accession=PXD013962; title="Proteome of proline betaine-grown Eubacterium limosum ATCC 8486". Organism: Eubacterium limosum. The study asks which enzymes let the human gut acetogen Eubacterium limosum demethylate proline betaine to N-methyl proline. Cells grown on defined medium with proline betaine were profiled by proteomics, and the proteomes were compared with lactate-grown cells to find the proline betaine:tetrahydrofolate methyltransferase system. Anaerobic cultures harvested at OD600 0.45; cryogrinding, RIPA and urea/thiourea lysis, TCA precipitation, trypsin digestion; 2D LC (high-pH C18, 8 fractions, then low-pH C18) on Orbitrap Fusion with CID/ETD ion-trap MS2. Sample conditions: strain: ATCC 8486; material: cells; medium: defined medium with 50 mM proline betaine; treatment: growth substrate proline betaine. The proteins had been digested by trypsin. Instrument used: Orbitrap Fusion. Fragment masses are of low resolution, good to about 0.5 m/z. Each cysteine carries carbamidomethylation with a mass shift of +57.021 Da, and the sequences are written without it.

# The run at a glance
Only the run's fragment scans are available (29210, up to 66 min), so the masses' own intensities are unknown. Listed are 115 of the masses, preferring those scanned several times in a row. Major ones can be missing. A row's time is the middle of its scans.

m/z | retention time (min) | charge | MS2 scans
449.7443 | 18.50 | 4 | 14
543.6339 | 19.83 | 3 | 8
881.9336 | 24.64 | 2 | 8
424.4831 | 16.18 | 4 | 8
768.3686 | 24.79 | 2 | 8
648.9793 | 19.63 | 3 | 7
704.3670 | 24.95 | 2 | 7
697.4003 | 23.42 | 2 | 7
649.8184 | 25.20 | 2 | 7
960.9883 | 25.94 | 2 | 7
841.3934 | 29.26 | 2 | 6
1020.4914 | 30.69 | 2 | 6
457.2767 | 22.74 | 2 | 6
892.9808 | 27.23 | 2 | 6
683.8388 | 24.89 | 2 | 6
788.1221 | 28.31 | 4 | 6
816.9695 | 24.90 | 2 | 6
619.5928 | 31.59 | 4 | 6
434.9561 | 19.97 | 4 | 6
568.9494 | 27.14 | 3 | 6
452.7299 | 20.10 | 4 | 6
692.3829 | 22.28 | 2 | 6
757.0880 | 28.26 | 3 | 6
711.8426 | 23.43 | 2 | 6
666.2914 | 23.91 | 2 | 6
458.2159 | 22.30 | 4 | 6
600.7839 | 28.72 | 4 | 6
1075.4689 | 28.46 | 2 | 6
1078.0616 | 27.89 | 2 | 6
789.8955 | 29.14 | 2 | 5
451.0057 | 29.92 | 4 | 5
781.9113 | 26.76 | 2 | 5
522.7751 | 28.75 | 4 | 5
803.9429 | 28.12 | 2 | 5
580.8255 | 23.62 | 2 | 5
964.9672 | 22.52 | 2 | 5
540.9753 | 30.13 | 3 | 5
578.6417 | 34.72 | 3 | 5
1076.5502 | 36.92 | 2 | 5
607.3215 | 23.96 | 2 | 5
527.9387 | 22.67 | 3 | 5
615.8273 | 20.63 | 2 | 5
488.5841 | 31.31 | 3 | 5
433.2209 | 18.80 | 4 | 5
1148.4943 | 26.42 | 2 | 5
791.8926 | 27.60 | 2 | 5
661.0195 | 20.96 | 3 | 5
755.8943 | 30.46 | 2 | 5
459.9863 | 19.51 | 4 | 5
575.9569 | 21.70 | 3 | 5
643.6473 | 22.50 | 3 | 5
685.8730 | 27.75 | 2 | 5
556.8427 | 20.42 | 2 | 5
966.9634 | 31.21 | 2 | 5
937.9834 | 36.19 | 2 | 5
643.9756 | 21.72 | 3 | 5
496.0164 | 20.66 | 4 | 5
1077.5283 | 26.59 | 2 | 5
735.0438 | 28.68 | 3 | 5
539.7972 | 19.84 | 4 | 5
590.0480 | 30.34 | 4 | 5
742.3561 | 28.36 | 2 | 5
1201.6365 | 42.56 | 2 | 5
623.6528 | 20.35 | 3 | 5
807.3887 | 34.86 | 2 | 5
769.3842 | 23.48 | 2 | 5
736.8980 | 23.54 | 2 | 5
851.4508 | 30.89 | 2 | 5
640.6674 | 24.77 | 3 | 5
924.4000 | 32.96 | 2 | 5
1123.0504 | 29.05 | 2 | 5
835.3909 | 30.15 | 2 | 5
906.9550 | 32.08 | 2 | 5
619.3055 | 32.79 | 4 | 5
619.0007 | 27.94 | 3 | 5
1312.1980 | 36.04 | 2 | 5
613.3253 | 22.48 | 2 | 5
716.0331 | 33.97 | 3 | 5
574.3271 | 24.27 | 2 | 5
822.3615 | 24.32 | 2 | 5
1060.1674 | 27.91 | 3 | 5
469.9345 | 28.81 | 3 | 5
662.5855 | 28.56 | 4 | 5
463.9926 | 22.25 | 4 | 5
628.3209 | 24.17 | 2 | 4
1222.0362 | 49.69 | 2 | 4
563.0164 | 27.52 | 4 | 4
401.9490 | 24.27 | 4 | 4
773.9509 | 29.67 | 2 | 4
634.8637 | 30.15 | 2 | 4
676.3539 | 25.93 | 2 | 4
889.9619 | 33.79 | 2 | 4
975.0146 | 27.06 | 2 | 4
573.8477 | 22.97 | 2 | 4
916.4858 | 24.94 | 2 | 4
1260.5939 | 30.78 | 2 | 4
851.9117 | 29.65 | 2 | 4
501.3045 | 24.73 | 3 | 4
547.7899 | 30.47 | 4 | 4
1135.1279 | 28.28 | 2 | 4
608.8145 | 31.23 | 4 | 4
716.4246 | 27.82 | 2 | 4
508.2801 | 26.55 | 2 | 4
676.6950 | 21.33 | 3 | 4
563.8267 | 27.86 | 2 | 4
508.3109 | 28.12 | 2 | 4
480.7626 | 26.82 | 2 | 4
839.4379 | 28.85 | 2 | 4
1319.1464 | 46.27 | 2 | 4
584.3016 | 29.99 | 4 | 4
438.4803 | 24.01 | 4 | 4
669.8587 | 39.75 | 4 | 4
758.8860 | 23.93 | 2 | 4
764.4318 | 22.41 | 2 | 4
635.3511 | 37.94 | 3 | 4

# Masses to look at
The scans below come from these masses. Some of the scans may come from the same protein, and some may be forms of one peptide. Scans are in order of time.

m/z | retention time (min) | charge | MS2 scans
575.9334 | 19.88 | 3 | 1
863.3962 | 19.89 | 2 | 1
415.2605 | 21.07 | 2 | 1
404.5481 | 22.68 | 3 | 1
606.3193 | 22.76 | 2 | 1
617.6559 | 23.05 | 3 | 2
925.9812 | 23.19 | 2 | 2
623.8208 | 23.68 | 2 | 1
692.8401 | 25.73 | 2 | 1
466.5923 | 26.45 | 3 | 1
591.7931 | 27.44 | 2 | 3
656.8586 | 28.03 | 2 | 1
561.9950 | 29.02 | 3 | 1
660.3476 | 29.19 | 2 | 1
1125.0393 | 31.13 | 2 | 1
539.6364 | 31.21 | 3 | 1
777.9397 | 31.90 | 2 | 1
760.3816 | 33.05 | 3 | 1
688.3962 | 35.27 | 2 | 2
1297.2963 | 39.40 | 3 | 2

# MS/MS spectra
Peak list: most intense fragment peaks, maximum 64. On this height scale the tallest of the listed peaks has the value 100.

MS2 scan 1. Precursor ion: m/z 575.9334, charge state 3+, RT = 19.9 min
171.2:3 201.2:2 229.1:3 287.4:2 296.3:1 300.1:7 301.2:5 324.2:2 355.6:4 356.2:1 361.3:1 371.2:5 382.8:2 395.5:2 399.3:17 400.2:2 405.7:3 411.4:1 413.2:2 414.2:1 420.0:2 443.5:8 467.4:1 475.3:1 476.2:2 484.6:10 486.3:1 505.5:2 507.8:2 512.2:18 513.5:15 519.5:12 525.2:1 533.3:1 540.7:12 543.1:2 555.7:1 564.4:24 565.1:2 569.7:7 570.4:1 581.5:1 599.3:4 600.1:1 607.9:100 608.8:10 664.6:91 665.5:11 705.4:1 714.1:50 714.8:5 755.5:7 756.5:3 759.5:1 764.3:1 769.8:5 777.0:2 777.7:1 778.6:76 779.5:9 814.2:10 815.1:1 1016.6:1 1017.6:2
Suggested sequence: VAEVISCEQHPDADR
Posterior probability: 0.99
Not ruled out: none close
Fragment annotation: 171.2 [b2], 300.1 [b3], 355.6 [y6++], 399.3 [b4], 400.2 [b4 13C], 405.7 [y10+++], 420.0 [y7++], 443.5 [y11+++], 484.6 [y8++], 512.2 [b5], 519.5 [y13+++], 543.1 [y14+++], 564.4 [y9++], 599.3 [b6], 600.1 [b6 13C], 607.9 [y10++], 664.6 [y11++], 714.1 [y12++], 778.6 [y13++], 814.2 [y14++]

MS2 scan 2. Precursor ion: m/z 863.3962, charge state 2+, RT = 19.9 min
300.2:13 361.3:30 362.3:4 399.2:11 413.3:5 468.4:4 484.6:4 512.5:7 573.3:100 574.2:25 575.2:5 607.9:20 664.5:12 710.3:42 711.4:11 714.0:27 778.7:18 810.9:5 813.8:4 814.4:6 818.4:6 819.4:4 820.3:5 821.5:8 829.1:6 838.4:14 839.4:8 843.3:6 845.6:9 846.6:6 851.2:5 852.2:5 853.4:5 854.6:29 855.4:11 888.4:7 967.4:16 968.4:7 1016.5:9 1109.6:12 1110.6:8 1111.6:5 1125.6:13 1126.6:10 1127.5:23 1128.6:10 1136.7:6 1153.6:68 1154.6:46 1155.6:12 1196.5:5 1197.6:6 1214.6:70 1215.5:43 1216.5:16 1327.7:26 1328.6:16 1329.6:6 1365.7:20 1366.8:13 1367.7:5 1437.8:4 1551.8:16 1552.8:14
Same neutral mass as scan 1, in a different charge state and at about the same time. Recurring here: that scan's b3, b4, b5, y10++, y11++, y12++ and y13++.
Suggested sequence: VAEVISCEQHPDADR
Posterior probability: 0.99
Not ruled out: none close
Fragment annotation: 300.2 [b3], 361.3 [y3], 362.3 [y3 13C], 399.2 [b4], 512.5 [b5], 573.3 [y5], 574.2 [y5 13C], 607.9 [y10++], 664.5 [y11++], 710.3 [y6], 711.4 [y6 13C], 714.0 [y12++], 778.7 [y13++], 821.5 [y7-NH3], 838.4 [y7], 839.4 [y7 13C], 854.6 [precursor-H2O++], 888.4 [b8], 967.4 [y8], 968.4 [y8 13C], 1016.5 [b9], 1125.6 [a10], 1127.5 [y9], 1128.6 [y9 13C], 1136.7 [b10-NH3], 1153.6 [b10], 1154.6 [b10 13C], 1196.5 [y10-H2O], 1197.6 [y10-NH3], 1214.6 [y10], 1215.5 [y10 13C], 1327.7 [y11], 1328.6 [y11 13C], 1365.7 [b12], 1366.8 [b12 13C], 1551.8 [b14], 1552.8 [b14 13C]

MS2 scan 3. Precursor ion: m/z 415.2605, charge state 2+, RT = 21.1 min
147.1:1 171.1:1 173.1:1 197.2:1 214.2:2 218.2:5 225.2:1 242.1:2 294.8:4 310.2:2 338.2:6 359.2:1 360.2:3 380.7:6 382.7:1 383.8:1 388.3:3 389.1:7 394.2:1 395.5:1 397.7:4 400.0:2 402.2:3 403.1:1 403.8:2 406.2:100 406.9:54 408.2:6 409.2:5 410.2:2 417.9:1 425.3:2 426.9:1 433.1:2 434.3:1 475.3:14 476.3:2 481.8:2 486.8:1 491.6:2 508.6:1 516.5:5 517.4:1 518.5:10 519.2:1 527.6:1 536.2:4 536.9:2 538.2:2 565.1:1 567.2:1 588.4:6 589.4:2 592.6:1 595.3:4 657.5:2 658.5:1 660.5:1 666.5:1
Suggested sequence: QIISGIAK
Posterior probability: 0.95
Not ruled out: none close
Fragment annotation: 218.2 [y2], 294.8 [y6++], 338.2 [b3-NH3], 388.3 [y4], 406.2 [precursor-H2O++], 475.3 [y5], 476.3 [y5 13C], 588.4 [y6], 589.4 [y6 13C], 595.3 [b6-NH3]

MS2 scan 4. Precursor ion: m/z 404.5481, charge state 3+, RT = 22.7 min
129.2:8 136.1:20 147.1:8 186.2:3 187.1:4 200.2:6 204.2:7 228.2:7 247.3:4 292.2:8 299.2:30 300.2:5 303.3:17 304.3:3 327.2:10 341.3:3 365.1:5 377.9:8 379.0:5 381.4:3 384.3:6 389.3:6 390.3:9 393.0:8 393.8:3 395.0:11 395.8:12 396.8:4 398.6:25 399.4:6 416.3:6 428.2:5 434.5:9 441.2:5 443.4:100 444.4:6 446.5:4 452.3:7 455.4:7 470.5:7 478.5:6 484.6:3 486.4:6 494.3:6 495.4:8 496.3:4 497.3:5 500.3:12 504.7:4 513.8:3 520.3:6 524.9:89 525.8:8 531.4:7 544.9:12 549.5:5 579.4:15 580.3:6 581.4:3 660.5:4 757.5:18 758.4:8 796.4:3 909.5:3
Suggested sequence: YYKPEDLVGK
Posterior probability: 0.99
Not ruled out: none close
Fragment annotation: 136.1 [immonium Y], 147.1 [y1], 187.1 [y2-NH3], 204.2 [y2], 228.2 [b3++], 299.2 [a2], 303.3 [y3], 327.2 [b2], 341.3 [b5++], 416.3 [y4], 443.4 [y8++], 524.9 [y9++], 531.4 [y5], 660.5 [y6], 757.5 [y7], 758.4 [y7 13C], 796.4 [b6], 909.5 [b7]

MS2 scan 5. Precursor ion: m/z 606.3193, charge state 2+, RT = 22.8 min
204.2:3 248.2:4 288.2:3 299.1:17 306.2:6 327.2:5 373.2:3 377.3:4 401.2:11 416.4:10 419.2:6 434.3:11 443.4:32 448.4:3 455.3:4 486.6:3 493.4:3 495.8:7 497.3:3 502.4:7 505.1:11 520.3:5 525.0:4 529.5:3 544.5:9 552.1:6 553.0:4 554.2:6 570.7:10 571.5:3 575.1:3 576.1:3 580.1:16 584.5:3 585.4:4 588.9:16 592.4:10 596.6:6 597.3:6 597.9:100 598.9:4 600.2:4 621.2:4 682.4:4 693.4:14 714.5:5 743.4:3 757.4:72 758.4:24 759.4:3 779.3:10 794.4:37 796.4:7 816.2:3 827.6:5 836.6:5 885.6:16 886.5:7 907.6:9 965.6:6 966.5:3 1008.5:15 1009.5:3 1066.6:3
Same neutral mass as scan 4, in a different charge state and at about the same time. The peaks in common include scan 4's b2, b6, y2, y4, y7 and y8++.
Suggested sequence: YYKPEDLVGK
Posterior probability: 0.99
Not ruled out: none close
Fragment annotation: 204.2 [y2], 299.1 [a2], 327.2 [b2], 416.4 [y4], 434.3 [y8-H2O++], 443.4 [y8++], 455.3 [b3], 757.4 [y7], 758.4 [y7 13C], 779.3 [b6-NH3], 796.4 [b6], 885.6 [y8], 886.5 [y8 13C], 1008.5 [b8], 1009.5 [b8 13C]

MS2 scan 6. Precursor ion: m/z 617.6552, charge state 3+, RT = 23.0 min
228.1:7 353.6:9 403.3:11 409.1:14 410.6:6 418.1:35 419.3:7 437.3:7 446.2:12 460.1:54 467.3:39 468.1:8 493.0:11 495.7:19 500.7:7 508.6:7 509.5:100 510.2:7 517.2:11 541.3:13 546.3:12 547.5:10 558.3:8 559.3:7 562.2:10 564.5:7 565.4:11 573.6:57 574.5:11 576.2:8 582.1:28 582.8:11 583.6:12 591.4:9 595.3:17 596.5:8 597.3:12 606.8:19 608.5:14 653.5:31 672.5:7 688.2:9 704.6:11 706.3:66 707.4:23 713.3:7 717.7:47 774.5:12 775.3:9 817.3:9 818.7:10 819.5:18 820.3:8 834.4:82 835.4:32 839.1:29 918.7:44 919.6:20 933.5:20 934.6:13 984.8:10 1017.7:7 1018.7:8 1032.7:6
Suggested sequence: ITHIPTGVVVQCQNER
Posterior probability: 0.99
Not ruled out: none close
Fragment annotation: 410.6 [b8++], 418.1 [y3], 419.3 [y3 13C], 437.3 [a4], 460.1 [b9++], 467.3 [y7++], 509.5 [b10++], 517.2 [y8++], 546.3 [y4], 562.2 [b5], 564.5 [b11-H2O++], 573.6 [b11++], 653.5 [b12++], 688.2 [y5-H2O], 706.3 [y5], 707.4 [y5 13C], 717.7 [b13++], 774.5 [b14++], 817.3 [y6-NH3], 834.4 [y6], 835.4 [y6 13C], 839.1 [b15++], 918.7 [b9], 919.6 [b9 13C], 933.5 [y7], 934.6 [y7 13C], 1017.7 [b10], 1032.7 [y8]

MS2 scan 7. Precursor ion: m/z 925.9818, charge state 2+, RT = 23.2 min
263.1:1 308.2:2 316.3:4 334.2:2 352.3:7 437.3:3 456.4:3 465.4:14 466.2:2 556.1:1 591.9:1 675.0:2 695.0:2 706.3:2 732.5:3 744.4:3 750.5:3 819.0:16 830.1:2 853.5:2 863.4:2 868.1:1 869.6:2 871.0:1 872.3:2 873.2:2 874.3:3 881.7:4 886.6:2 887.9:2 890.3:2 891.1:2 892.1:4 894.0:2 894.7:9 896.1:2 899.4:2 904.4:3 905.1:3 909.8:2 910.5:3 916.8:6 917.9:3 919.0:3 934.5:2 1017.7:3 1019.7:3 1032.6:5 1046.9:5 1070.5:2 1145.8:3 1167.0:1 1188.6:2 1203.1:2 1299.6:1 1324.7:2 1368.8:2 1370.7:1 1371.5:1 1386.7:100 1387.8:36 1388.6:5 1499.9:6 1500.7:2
The same neutral mass as scan 6, at another charge and at about the same time. Shared peaks include scan 6's b10, y5 and y8.
Suggested sequence: ITHIPTGVVVQCQNER
Posterior probability: 0.99
Not ruled out: none close
Fragment annotation: 334.2 [b3-H2O], 352.3 [b3], 437.3 [a4], 465.4 [b4], 466.2 [b4 13C], 706.3 [y5], 750.5 [y13++], 819.0 [y14++], 1017.7 [b10], 1032.6 [y8], 1145.8 [b11], 1368.8 [y12-H2O], 1386.7 [y12], 1387.8 [y12 13C], 1499.9 [y13], 1500.7 [y13 13C]

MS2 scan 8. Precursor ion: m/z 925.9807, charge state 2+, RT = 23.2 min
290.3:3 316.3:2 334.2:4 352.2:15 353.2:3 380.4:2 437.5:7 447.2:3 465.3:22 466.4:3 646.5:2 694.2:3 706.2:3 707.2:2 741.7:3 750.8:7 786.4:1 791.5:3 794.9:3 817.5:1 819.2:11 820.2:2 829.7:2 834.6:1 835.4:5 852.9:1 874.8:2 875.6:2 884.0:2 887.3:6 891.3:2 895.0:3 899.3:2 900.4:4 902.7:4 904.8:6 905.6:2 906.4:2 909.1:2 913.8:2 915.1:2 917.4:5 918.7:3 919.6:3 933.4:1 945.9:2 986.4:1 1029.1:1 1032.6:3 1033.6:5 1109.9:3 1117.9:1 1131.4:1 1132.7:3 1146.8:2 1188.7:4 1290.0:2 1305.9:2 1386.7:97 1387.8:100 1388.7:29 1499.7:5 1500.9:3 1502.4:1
The same precursor as scan 7 and at about the same time. The peaks in common include that scan's b3, b4, y5, y8, y12, y13 and y14++.
Suggested sequence: ITHIPTGVVVQCQNER
Posterior probability: 0.99
Not ruled out: none close
Fragment annotation: 334.2 [b3-H2O], 352.2 [b3], 353.2 [b3 13C], 437.5 [a4], 447.2 [b4-H2O], 465.3 [b4], 466.4 [b4 13C], 706.2 [y5], 707.2 [y5 13C], 791.5 [a8], 819.2 [y14++], 900.4 [b9-H2O], 918.7 [b9], 1032.6 [y8], 1188.7 [y10], 1305.9 [b12], 1386.7 [y12], 1387.8 [y12 13C], 1499.7 [y13], 1500.9 [y13 13C]

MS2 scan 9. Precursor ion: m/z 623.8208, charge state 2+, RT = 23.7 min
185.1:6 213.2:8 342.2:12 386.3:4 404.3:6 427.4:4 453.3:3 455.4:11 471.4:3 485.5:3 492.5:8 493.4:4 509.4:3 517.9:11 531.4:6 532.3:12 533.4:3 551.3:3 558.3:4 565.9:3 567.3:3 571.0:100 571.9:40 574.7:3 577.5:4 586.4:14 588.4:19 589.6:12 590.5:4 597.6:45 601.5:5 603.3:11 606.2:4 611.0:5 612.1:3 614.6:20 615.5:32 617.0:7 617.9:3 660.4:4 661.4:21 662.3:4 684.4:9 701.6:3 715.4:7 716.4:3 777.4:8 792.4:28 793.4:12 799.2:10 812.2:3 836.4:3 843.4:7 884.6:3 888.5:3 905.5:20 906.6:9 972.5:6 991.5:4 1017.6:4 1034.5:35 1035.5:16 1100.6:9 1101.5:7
Suggested sequence: LVEIMEQEQK
Posterior probability: 0.99
Not ruled out: none close
Fragment annotation: 185.1 [a2], 213.2 [b2], 342.2 [b3], 386.3 [y3-H2O], 404.3 [y3], 427.4 [a4], 453.3 [y7++], 455.4 [b4], 517.9 [y8++], 532.3 [y4], 533.4 [y4 13C], 567.3 [y9++], 586.4 [b5], 614.6 [precursor-H2O++], 661.4 [y5], 662.3 [y5 13C], 715.4 [b6], 716.4 [b6 13C], 792.4 [y6], 793.4 [y6 13C], 843.4 [b7], 888.5 [y7-NH3], 905.5 [y7], 906.6 [y7 13C], 972.5 [b8], 1017.6 [y8-NH3], 1034.5 [y8], 1035.5 [y8 13C], 1100.6 [b9], 1101.5 [b9 13C]

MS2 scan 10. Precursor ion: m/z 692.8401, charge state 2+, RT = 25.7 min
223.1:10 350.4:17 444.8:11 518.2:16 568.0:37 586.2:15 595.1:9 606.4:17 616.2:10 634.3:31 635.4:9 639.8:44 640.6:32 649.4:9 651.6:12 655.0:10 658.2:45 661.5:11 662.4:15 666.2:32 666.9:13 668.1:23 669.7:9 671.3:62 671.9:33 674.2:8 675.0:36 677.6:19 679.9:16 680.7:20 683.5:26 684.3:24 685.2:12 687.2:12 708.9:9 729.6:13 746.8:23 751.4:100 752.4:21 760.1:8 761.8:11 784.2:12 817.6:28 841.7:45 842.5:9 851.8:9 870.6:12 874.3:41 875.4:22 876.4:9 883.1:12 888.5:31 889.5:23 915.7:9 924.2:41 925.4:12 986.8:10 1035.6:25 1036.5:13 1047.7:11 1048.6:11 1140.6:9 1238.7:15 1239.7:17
Suggested sequence: SYVFHPYNMVK
Posterior probability: 0.99
Not ruled out: none close
Fragment annotation: 223.1 [a2], 350.4 [b3], 444.8 [y7++], 518.2 [y8++], 568.0 [y9++], 616.2 [b5-H2O], 634.3 [b5], 635.4 [b5 13C], 649.4 [y10++], 751.4 [y6], 752.4 [y6 13C], 888.5 [y7], 1035.6 [y8], 1036.5 [y8 13C], 1238.7 [b10]

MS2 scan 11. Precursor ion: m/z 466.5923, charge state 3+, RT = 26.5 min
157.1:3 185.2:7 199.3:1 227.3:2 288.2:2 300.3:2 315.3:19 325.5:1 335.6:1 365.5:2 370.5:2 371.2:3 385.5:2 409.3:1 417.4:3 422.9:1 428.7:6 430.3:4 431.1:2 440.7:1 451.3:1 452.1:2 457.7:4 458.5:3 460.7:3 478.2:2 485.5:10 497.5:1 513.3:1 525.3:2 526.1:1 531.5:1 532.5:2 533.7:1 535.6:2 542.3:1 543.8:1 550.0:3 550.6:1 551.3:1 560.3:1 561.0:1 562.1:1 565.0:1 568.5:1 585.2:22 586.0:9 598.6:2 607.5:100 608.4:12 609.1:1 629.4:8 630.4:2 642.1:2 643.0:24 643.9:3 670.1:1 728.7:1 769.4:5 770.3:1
Suggested sequence: IADELKVPDELR
Posterior probability: 0.99
Not ruled out: none close
Fragment annotation: 185.2 [b2], 315.3 [y5++], 385.5 [b7++], 417.4 [y3], 485.5 [y8++], 550.0 [y9++], 607.5 [y10++], 629.4 [y5], 630.4 [y5 13C], 643.0 [y11++], 769.4 [b7], 770.3 [b7 13C]

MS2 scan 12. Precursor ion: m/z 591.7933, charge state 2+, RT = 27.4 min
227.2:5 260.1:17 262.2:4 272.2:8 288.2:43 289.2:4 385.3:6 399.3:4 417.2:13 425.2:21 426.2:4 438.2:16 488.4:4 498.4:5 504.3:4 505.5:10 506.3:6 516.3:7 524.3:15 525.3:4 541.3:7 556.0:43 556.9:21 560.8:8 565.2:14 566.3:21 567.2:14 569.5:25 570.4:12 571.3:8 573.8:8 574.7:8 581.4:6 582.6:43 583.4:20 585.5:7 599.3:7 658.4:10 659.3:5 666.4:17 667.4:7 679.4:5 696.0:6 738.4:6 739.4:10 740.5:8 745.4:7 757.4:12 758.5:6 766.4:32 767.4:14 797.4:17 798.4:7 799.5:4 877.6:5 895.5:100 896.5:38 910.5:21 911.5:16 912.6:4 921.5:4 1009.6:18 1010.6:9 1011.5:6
Suggested sequence: TWESIQSFGK
Posterior probability: 0.99
Not ruled out: none close
Fragment annotation: 260.1 [a2], 288.2 [b2], 399.3 [b3-H2O], 417.2 [b3], 438.2 [y4], 504.3 [b4], 541.3 [y9++], 566.3 [y5], 582.6 [precursor-H2O++], 599.3 [b5-H2O], 679.4 [y6], 745.4 [b6], 766.4 [y7], 767.4 [y7 13C], 877.6 [y8-H2O], 895.5 [y8], 896.5 [y8 13C]

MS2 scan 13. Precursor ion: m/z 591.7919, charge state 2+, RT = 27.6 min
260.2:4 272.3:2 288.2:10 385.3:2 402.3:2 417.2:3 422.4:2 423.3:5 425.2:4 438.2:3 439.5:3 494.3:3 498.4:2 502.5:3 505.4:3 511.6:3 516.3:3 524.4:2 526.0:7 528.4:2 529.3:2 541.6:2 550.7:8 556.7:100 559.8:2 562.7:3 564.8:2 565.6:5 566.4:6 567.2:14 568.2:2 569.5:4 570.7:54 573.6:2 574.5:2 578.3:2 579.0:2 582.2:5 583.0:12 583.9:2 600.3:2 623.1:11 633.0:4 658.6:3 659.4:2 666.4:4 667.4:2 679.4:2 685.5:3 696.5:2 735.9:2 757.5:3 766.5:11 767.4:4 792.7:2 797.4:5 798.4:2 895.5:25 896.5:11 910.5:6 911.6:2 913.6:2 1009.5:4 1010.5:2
Same precursor as scan 12 and at about the same time. The peaks in common include scan 12's b2, b3, y4, y5, y7 and y8.
Suggested sequence: TWESIQSFGK
Posterior probability: 0.90
Not ruled out: none close
Fragment annotation: 260.2 [a2], 288.2 [b2], 417.2 [b3], 438.2 [y4], 566.4 [y5], 583.0 [precursor-H2O++], 766.5 [y7], 767.4 [y7 13C], 895.5 [y8], 896.5 [y8 13C]

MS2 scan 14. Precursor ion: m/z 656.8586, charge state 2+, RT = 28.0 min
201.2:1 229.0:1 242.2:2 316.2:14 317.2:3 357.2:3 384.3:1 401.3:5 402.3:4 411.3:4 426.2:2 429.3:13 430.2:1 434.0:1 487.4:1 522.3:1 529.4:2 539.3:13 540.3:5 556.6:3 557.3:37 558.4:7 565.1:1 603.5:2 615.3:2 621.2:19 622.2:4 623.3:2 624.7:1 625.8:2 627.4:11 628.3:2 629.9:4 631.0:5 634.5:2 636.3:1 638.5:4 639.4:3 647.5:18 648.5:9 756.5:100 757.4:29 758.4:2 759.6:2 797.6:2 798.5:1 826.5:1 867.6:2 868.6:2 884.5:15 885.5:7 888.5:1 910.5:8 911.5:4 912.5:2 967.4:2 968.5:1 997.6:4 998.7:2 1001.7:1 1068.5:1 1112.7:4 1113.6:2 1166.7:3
Suggested sequence: SLDLQPGDVAGIK
Posterior probability: 0.99
Not ruled out: none close
Fragment annotation: 242.2 [y2-H2O], 316.2 [b3], 317.2 [y3], 401.3 [a4], 411.3 [b4-H2O], 429.3 [b4], 430.2 [b4 13C], 539.3 [b5-H2O], 557.3 [b5], 558.4 [b5 13C], 756.5 [y8], 757.4 [y8 13C], 884.5 [y9], 885.5 [y9 13C], 997.6 [y10], 998.7 [y10 13C], 1112.7 [y11], 1113.6 [y11 13C], 1166.7 [b12]

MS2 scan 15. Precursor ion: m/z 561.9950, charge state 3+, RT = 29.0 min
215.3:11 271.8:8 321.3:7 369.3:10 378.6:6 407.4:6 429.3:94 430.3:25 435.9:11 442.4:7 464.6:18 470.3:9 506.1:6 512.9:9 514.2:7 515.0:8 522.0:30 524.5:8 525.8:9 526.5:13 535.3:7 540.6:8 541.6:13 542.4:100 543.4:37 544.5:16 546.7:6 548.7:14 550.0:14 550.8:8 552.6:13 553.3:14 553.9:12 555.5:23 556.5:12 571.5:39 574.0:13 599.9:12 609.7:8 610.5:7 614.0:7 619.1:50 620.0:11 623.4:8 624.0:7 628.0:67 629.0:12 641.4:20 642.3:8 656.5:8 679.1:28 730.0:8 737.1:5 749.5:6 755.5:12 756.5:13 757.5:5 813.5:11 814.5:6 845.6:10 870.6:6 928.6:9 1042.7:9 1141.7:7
Suggested sequence: KLSILTVDGDVIPAGGK with an M+1 precursor
Posterior probability: 0.99
Not ruled out: none close
Fragment annotation: 215.3 [y5++], 271.8 [y6++], 321.3 [y7++], 407.4 [y9++], 429.3 [y5], 430.3 [y5 13C], 435.9 [b8++], 442.4 [b4], 464.6 [b9++], 512.9 [b10-H2O++], 522.0 [b10++], 524.5 [y6-H2O], 542.4 [y6], 543.4 [y6 13C], 571.5 [b11++], 619.1 [b12-H2O++], 623.4 [y7-H2O], 628.0 [b12++], 641.4 [y7], 642.3 [y7 13C], 656.5 [b6], 755.5 [b7], 756.5 [y8], 757.5 [y8 13C], 813.5 [y9], 814.5 [y9 13C], 870.6 [b8], 928.6 [y10], 1042.7 [b10], 1141.7 [b11]

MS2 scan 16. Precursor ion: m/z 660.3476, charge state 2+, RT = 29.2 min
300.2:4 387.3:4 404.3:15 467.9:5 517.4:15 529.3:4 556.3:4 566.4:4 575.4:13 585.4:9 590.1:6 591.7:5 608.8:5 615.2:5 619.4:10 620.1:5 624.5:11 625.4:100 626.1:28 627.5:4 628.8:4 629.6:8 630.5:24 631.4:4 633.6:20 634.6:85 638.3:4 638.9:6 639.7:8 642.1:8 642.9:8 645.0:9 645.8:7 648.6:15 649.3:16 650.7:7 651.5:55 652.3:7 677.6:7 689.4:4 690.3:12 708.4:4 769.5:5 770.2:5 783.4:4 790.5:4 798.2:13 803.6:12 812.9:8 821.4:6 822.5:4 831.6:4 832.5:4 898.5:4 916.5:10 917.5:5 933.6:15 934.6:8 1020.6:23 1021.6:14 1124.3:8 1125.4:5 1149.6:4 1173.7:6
Suggested sequence: GLESN[+0.9840]GMILSAVK
Posterior probability: 0.95
Not ruled out: none close
Fragment annotation: 404.3 [y4], 517.4 [y5], 575.4 [y11++], 630.5 [y6], 631.4 [y6 13C], 651.5 [precursor-H2O++], 690.3 [b7], 898.5 [b9-H2O], 916.5 [b9], 917.5 [b9 13C], 933.6 [y9], 934.6 [y9 13C], 1020.6 [y10], 1021.6 [y10 13C], 1149.6 [y11], 1173.7 [b12]

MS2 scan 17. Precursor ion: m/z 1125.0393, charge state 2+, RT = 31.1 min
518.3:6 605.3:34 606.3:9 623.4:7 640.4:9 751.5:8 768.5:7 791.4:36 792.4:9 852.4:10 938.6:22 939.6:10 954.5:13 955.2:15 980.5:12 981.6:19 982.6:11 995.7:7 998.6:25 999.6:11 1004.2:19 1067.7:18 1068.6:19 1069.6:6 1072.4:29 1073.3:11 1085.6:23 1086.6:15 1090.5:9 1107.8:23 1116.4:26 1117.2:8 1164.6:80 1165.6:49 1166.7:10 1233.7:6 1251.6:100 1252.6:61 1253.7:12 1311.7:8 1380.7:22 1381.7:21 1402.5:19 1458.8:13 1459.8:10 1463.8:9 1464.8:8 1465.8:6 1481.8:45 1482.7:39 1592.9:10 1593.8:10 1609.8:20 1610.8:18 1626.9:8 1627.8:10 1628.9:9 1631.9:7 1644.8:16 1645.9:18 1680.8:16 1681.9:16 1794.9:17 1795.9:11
Suggested sequence: IEVLNAQTESPEFWSDQQK
Posterior probability: 0.99
Not ruled out: none close
Fragment annotation: 518.3 [y4], 605.3 [y5], 606.3 [y5 13C], 623.4 [b6-NH3], 640.4 [b6], 751.5 [b7-NH3], 768.5 [b7], 791.4 [y6], 792.4 [y6 13C], 852.4 [b8-NH3], 938.6 [y7], 939.6 [y7 13C], 954.5 [y16++], 980.5 [b9-H2O], 981.6 [b9-NH3], 982.6 [b9-NH3 13C], 998.6 [b9], 999.6 [b9 13C], 1004.2 [y17++], 1067.7 [y8 or b10-H2O], 1068.6 [b10-NH3 or y18++], 1085.6 [b10], 1086.6 [b10 13C], 1116.4 [precursor-H2O++], 1164.6 [y9], 1165.6 [y9 13C], 1233.7 [y10-H2O], 1251.6 [y10], 1252.6 [y10 13C], 1311.7 [b12], 1380.7 [y11], 1381.7 [y11 13C], 1458.8 [b13], 1459.8 [b13 13C], 1481.8 [y12], 1482.7 [y12 13C], 1609.8 [y13], 1610.8 [y13 13C], 1626.9 [b14-H2O], 1627.8 [b14-NH3], 1628.9 [b14-NH3 13C], 1644.8 [b14], 1645.9 [b14 13C], 1680.8 [y14], 1681.9 [y14 13C], 1794.9 [y15], 1795.9 [y15 13C]

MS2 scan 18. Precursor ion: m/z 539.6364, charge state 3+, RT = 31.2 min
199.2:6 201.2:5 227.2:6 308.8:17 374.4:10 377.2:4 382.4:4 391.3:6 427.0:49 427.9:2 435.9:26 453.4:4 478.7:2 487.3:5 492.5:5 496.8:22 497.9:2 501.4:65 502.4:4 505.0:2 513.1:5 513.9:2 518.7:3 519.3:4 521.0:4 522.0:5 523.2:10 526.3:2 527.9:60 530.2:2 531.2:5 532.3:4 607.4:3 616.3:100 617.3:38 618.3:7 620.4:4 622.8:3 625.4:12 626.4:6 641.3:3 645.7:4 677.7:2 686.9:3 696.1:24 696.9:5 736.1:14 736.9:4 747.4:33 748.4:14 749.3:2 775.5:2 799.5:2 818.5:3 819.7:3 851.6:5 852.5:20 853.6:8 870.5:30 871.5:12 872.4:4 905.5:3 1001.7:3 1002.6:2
Suggested sequence: IISVLVSSAMPDTGVK
Posterior probability: 0.99
Not ruled out: none close
Fragment annotation: 199.2 [a2], 227.2 [b2], 308.8 [y6++], 374.4 [y7++], 427.0 [b9-H2O++], 435.9 [b9++], 453.4 [y9++], 496.8 [y10++], 501.4 [b10++], 519.3 [y5], 526.3 [b5], 616.3 [y6], 617.3 [y6 13C], 625.4 [b6], 626.4 [b6 13C], 696.1 [y14++], 736.1 [b15++], 747.4 [y7], 748.4 [y7 13C], 799.5 [b8], 818.5 [y8], 852.5 [b9-H2O], 853.6 [b9-H2O 13C], 870.5 [b9], 871.5 [b9 13C], 905.5 [y9], 1001.7 [b10], 1002.6 [b10 13C]

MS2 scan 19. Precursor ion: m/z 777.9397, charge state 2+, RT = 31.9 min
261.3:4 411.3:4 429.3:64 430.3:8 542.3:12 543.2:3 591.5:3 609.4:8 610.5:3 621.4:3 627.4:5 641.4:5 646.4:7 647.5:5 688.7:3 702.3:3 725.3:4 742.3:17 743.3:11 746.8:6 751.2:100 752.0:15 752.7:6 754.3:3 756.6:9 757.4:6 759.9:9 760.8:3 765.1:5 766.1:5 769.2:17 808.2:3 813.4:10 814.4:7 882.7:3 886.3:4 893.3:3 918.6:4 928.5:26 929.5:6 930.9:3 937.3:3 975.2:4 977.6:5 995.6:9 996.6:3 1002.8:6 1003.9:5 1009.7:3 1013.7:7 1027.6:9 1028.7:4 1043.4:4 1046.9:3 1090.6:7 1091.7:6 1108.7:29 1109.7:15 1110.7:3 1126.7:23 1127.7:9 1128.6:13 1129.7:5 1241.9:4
Suggested sequence: LSILTVDGDVIPAGGK
Posterior probability: 0.99
Not ruled out: none close
Fragment annotation: 261.3 [y3], 411.3 [y5-H2O], 429.3 [y5], 430.3 [y5 13C], 542.3 [y6], 543.2 [y6 13C], 609.4 [b6-H2O], 610.5 [b6-H2O 13C], 621.4 [y13++], 627.4 [b6], 641.4 [y7], 742.3 [b7], 756.6 [y8], 769.2 [precursor-H2O++], 813.4 [y9], 928.5 [y10], 929.5 [y10 13C], 995.6 [b10-H2O], 996.6 [b10-H2O 13C], 1013.7 [b10], 1027.6 [y11], 1028.7 [y11 13C], 1108.7 [b11-H2O], 1109.7 [b11-H2O 13C], 1126.7 [b11], 1127.7 [b11 13C], 1128.6 [y12], 1129.7 [y12 13C]

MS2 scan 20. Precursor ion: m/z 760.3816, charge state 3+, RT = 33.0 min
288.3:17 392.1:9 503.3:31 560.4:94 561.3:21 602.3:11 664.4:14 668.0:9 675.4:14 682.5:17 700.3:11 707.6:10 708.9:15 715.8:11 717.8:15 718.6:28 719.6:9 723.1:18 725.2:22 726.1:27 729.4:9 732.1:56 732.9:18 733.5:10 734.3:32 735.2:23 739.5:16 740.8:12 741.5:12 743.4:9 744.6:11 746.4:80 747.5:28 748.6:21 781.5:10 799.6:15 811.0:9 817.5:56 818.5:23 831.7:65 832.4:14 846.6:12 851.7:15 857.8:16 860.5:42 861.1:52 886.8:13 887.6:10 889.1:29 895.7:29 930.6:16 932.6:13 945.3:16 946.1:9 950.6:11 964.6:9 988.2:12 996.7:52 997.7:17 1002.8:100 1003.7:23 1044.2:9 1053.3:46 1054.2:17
Suggested sequence: EKLDDVVGDYSQIAWGSQIR
Posterior probability: 0.99
Not ruled out: none close
Fragment annotation: 288.3 [y2], 503.3 [y4], 560.4 [y5], 561.3 [y5 13C], 675.4 [b12++], 700.3 [b6], 729.4 [y6-NH3], 732.1 [b13++], 746.4 [y6], 747.5 [y6 13C], 781.5 [b7-H2O or y14-H2O++], 817.5 [y7], 818.5 [y7 13C], 860.5 [b15++], 930.6 [y8], 932.6 [b17++], 996.7 [b18++], 1053.3 [b19++]

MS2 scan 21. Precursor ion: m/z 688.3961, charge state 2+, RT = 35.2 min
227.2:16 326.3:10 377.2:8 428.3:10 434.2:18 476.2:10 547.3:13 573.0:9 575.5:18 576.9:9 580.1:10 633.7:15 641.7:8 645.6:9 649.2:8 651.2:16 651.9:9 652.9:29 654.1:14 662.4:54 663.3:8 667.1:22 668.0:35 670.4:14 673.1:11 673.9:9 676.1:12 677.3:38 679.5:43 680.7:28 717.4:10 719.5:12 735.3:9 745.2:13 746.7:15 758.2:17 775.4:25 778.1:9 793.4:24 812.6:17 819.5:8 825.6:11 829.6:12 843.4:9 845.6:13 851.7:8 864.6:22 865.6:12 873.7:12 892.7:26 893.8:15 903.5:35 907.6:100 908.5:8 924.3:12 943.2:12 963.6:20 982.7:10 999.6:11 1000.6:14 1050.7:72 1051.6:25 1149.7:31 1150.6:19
Suggested sequence: LLVFQLDLGTEK
Posterior probability: 0.99
Not ruled out: none close
Fragment annotation: 227.2 [b2], 326.3 [b3], 377.2 [y3], 434.2 [y4], 547.3 [y5], 575.5 [y10++], 662.4 [y6], 663.3 [y6 13C], 679.5 [precursor-H2O++], 775.4 [y7], 812.6 [b7-NH3], 829.6 [b7], 903.5 [y8], 999.6 [b9], 1050.7 [y9], 1051.6 [y9 13C], 1149.7 [y10], 1150.6 [y10 13C]

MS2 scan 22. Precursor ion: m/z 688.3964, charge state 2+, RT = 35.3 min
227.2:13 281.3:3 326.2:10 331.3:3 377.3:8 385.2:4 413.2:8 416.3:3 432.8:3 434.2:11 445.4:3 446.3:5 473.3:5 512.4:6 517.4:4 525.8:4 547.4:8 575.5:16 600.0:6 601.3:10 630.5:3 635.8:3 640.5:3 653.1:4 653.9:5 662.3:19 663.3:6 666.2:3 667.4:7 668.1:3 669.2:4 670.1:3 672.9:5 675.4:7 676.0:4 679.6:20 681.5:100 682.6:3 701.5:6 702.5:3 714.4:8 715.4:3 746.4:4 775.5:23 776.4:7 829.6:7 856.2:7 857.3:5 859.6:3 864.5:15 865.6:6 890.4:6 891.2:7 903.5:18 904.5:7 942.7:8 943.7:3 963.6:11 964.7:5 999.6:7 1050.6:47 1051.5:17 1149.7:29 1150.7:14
The same precursor as scan 21 and at about the same time. Shared peaks include that scan's y4, y5, y6, y7, y8, y9, y10 and y10++.
Suggested sequence: LLVFQLDLGTEK
Posterior probability: 0.99
Not ruled out: none close
Fragment annotation: 227.2 [b2], 326.2 [b3], 377.3 [y3], 416.3 [y4-H2O], 434.2 [y4], 445.4 [a4], 473.3 [b4], 525.8 [y9++], 547.4 [y5], 575.5 [y10++], 601.3 [b5], 662.3 [y6], 663.3 [y6 13C], 679.6 [precursor-H2O++], 714.4 [b6], 715.4 [b6 13C], 775.5 [y7], 776.4 [y7 13C], 829.6 [b7], 903.5 [y8], 904.5 [y8 13C], 942.7 [b8], 943.7 [b8 13C], 999.6 [b9], 1050.6 [y9], 1051.5 [y9 13C], 1149.7 [y10], 1150.7 [y10 13C]

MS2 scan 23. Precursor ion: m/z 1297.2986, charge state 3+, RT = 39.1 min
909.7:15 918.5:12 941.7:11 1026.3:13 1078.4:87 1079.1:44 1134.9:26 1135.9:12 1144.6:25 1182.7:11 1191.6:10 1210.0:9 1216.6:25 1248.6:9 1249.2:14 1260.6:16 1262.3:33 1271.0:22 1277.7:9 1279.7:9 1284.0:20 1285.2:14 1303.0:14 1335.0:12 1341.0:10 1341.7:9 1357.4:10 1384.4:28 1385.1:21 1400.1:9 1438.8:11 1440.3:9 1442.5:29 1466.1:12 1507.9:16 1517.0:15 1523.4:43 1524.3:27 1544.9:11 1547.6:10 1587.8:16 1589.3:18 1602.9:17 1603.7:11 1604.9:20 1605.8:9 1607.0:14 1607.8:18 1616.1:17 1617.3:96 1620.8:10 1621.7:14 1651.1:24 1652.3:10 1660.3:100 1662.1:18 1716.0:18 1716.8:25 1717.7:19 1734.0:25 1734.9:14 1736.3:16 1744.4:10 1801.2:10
Suggested sequence: LETLLSGEYDSNNAIISLHPGAGGTESQDWAEMLLR with an M+2 precursor
Posterior probability: 0.80
Not ruled out: LETLLSGEYDSNNAIISLHPGAGGTESQ[+0.9840]DWAEMLLR with an M+1 precursor (0.05)
Either deamidation, or the instrument picked a heavier isotope.
Fragment annotation (top candidate): 918.5 [y7], 1078.4 [y20++], 1134.9 [y21++], 1144.6 [y9-NH3 or y32+++], 1248.6 [y10], 1284.0 [y24++], 1341.0 [y25++], 1384.4 [y26++], 1523.4 [y28++], 1587.8 [y29++], 1620.8 [b15], 1716.8 [b16-NH3 or y32++], 1734.0 [b16], 1734.9 [b16 13C], 1744.4 [b33++]

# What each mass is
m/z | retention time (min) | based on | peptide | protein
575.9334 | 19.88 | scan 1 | VAEVISCEQHPDADR | metG
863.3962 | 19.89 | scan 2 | VAEVISCEQHPDADR | metG
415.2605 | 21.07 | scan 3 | QIISGIAK | metG
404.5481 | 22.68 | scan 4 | YYKPEDLVGK | metG
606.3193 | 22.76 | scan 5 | YYKPEDLVGK | metG
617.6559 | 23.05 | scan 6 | ITHIPTGVVVQCQNER | prfB
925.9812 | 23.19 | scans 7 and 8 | ITHIPTGVVVQCQNER | prfB
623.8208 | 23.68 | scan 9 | LVEIMEQEQK | prfB
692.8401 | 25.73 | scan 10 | SYVFHPYNMVK | prfB
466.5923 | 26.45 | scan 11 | IADELKVPDELR | metG
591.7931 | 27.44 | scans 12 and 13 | TWESIQSFGK | metG
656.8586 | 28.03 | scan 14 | SLDLQPGDVAGIK | prfB
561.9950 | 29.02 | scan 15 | KLSILTVDGDVIPAGGK with an M+1 precursor | metG
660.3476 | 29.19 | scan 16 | GLESN[+0.9840]GMILSAVK | metG
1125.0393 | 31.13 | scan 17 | IEVLNAQTESPEFWSDQQK | prfB
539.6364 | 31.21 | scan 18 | IISVLVSSAMPDTGVK | metG
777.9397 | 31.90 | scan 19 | LSILTVDGDVIPAGGK | metG
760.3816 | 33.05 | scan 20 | EKLDDVVGDYSQIAWGSQIR | prfB
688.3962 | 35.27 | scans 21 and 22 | LLVFQLDLGTEK | metG
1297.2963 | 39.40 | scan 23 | LETLLSGEYDSNNAIISLHPGAGGTESQDWAEMLLR with an M+2 precursor (uncertain) | prfB

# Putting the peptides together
- Scans 1, 2, 3, 4, 5, 11, 12, 13, 15, 16, 18, 19, 21 and 22: 10 peptides of Methionine--tRNA ligase (metG, A0AAC9QRZ1). These scans cover residues 456-493, 554-580, 582-599, 614-626 and 629-645 of its 647 residues.
- Scans 6, 7, 8, 9, 10, 14, 17, 20 and 23: 7 peptides of Peptide chain release factor 2 (prfB, A0ABT5UNG9). These scans cover residues 34-52, 112-147, 162-174, 260-275 and 292-332 of its 366 residues.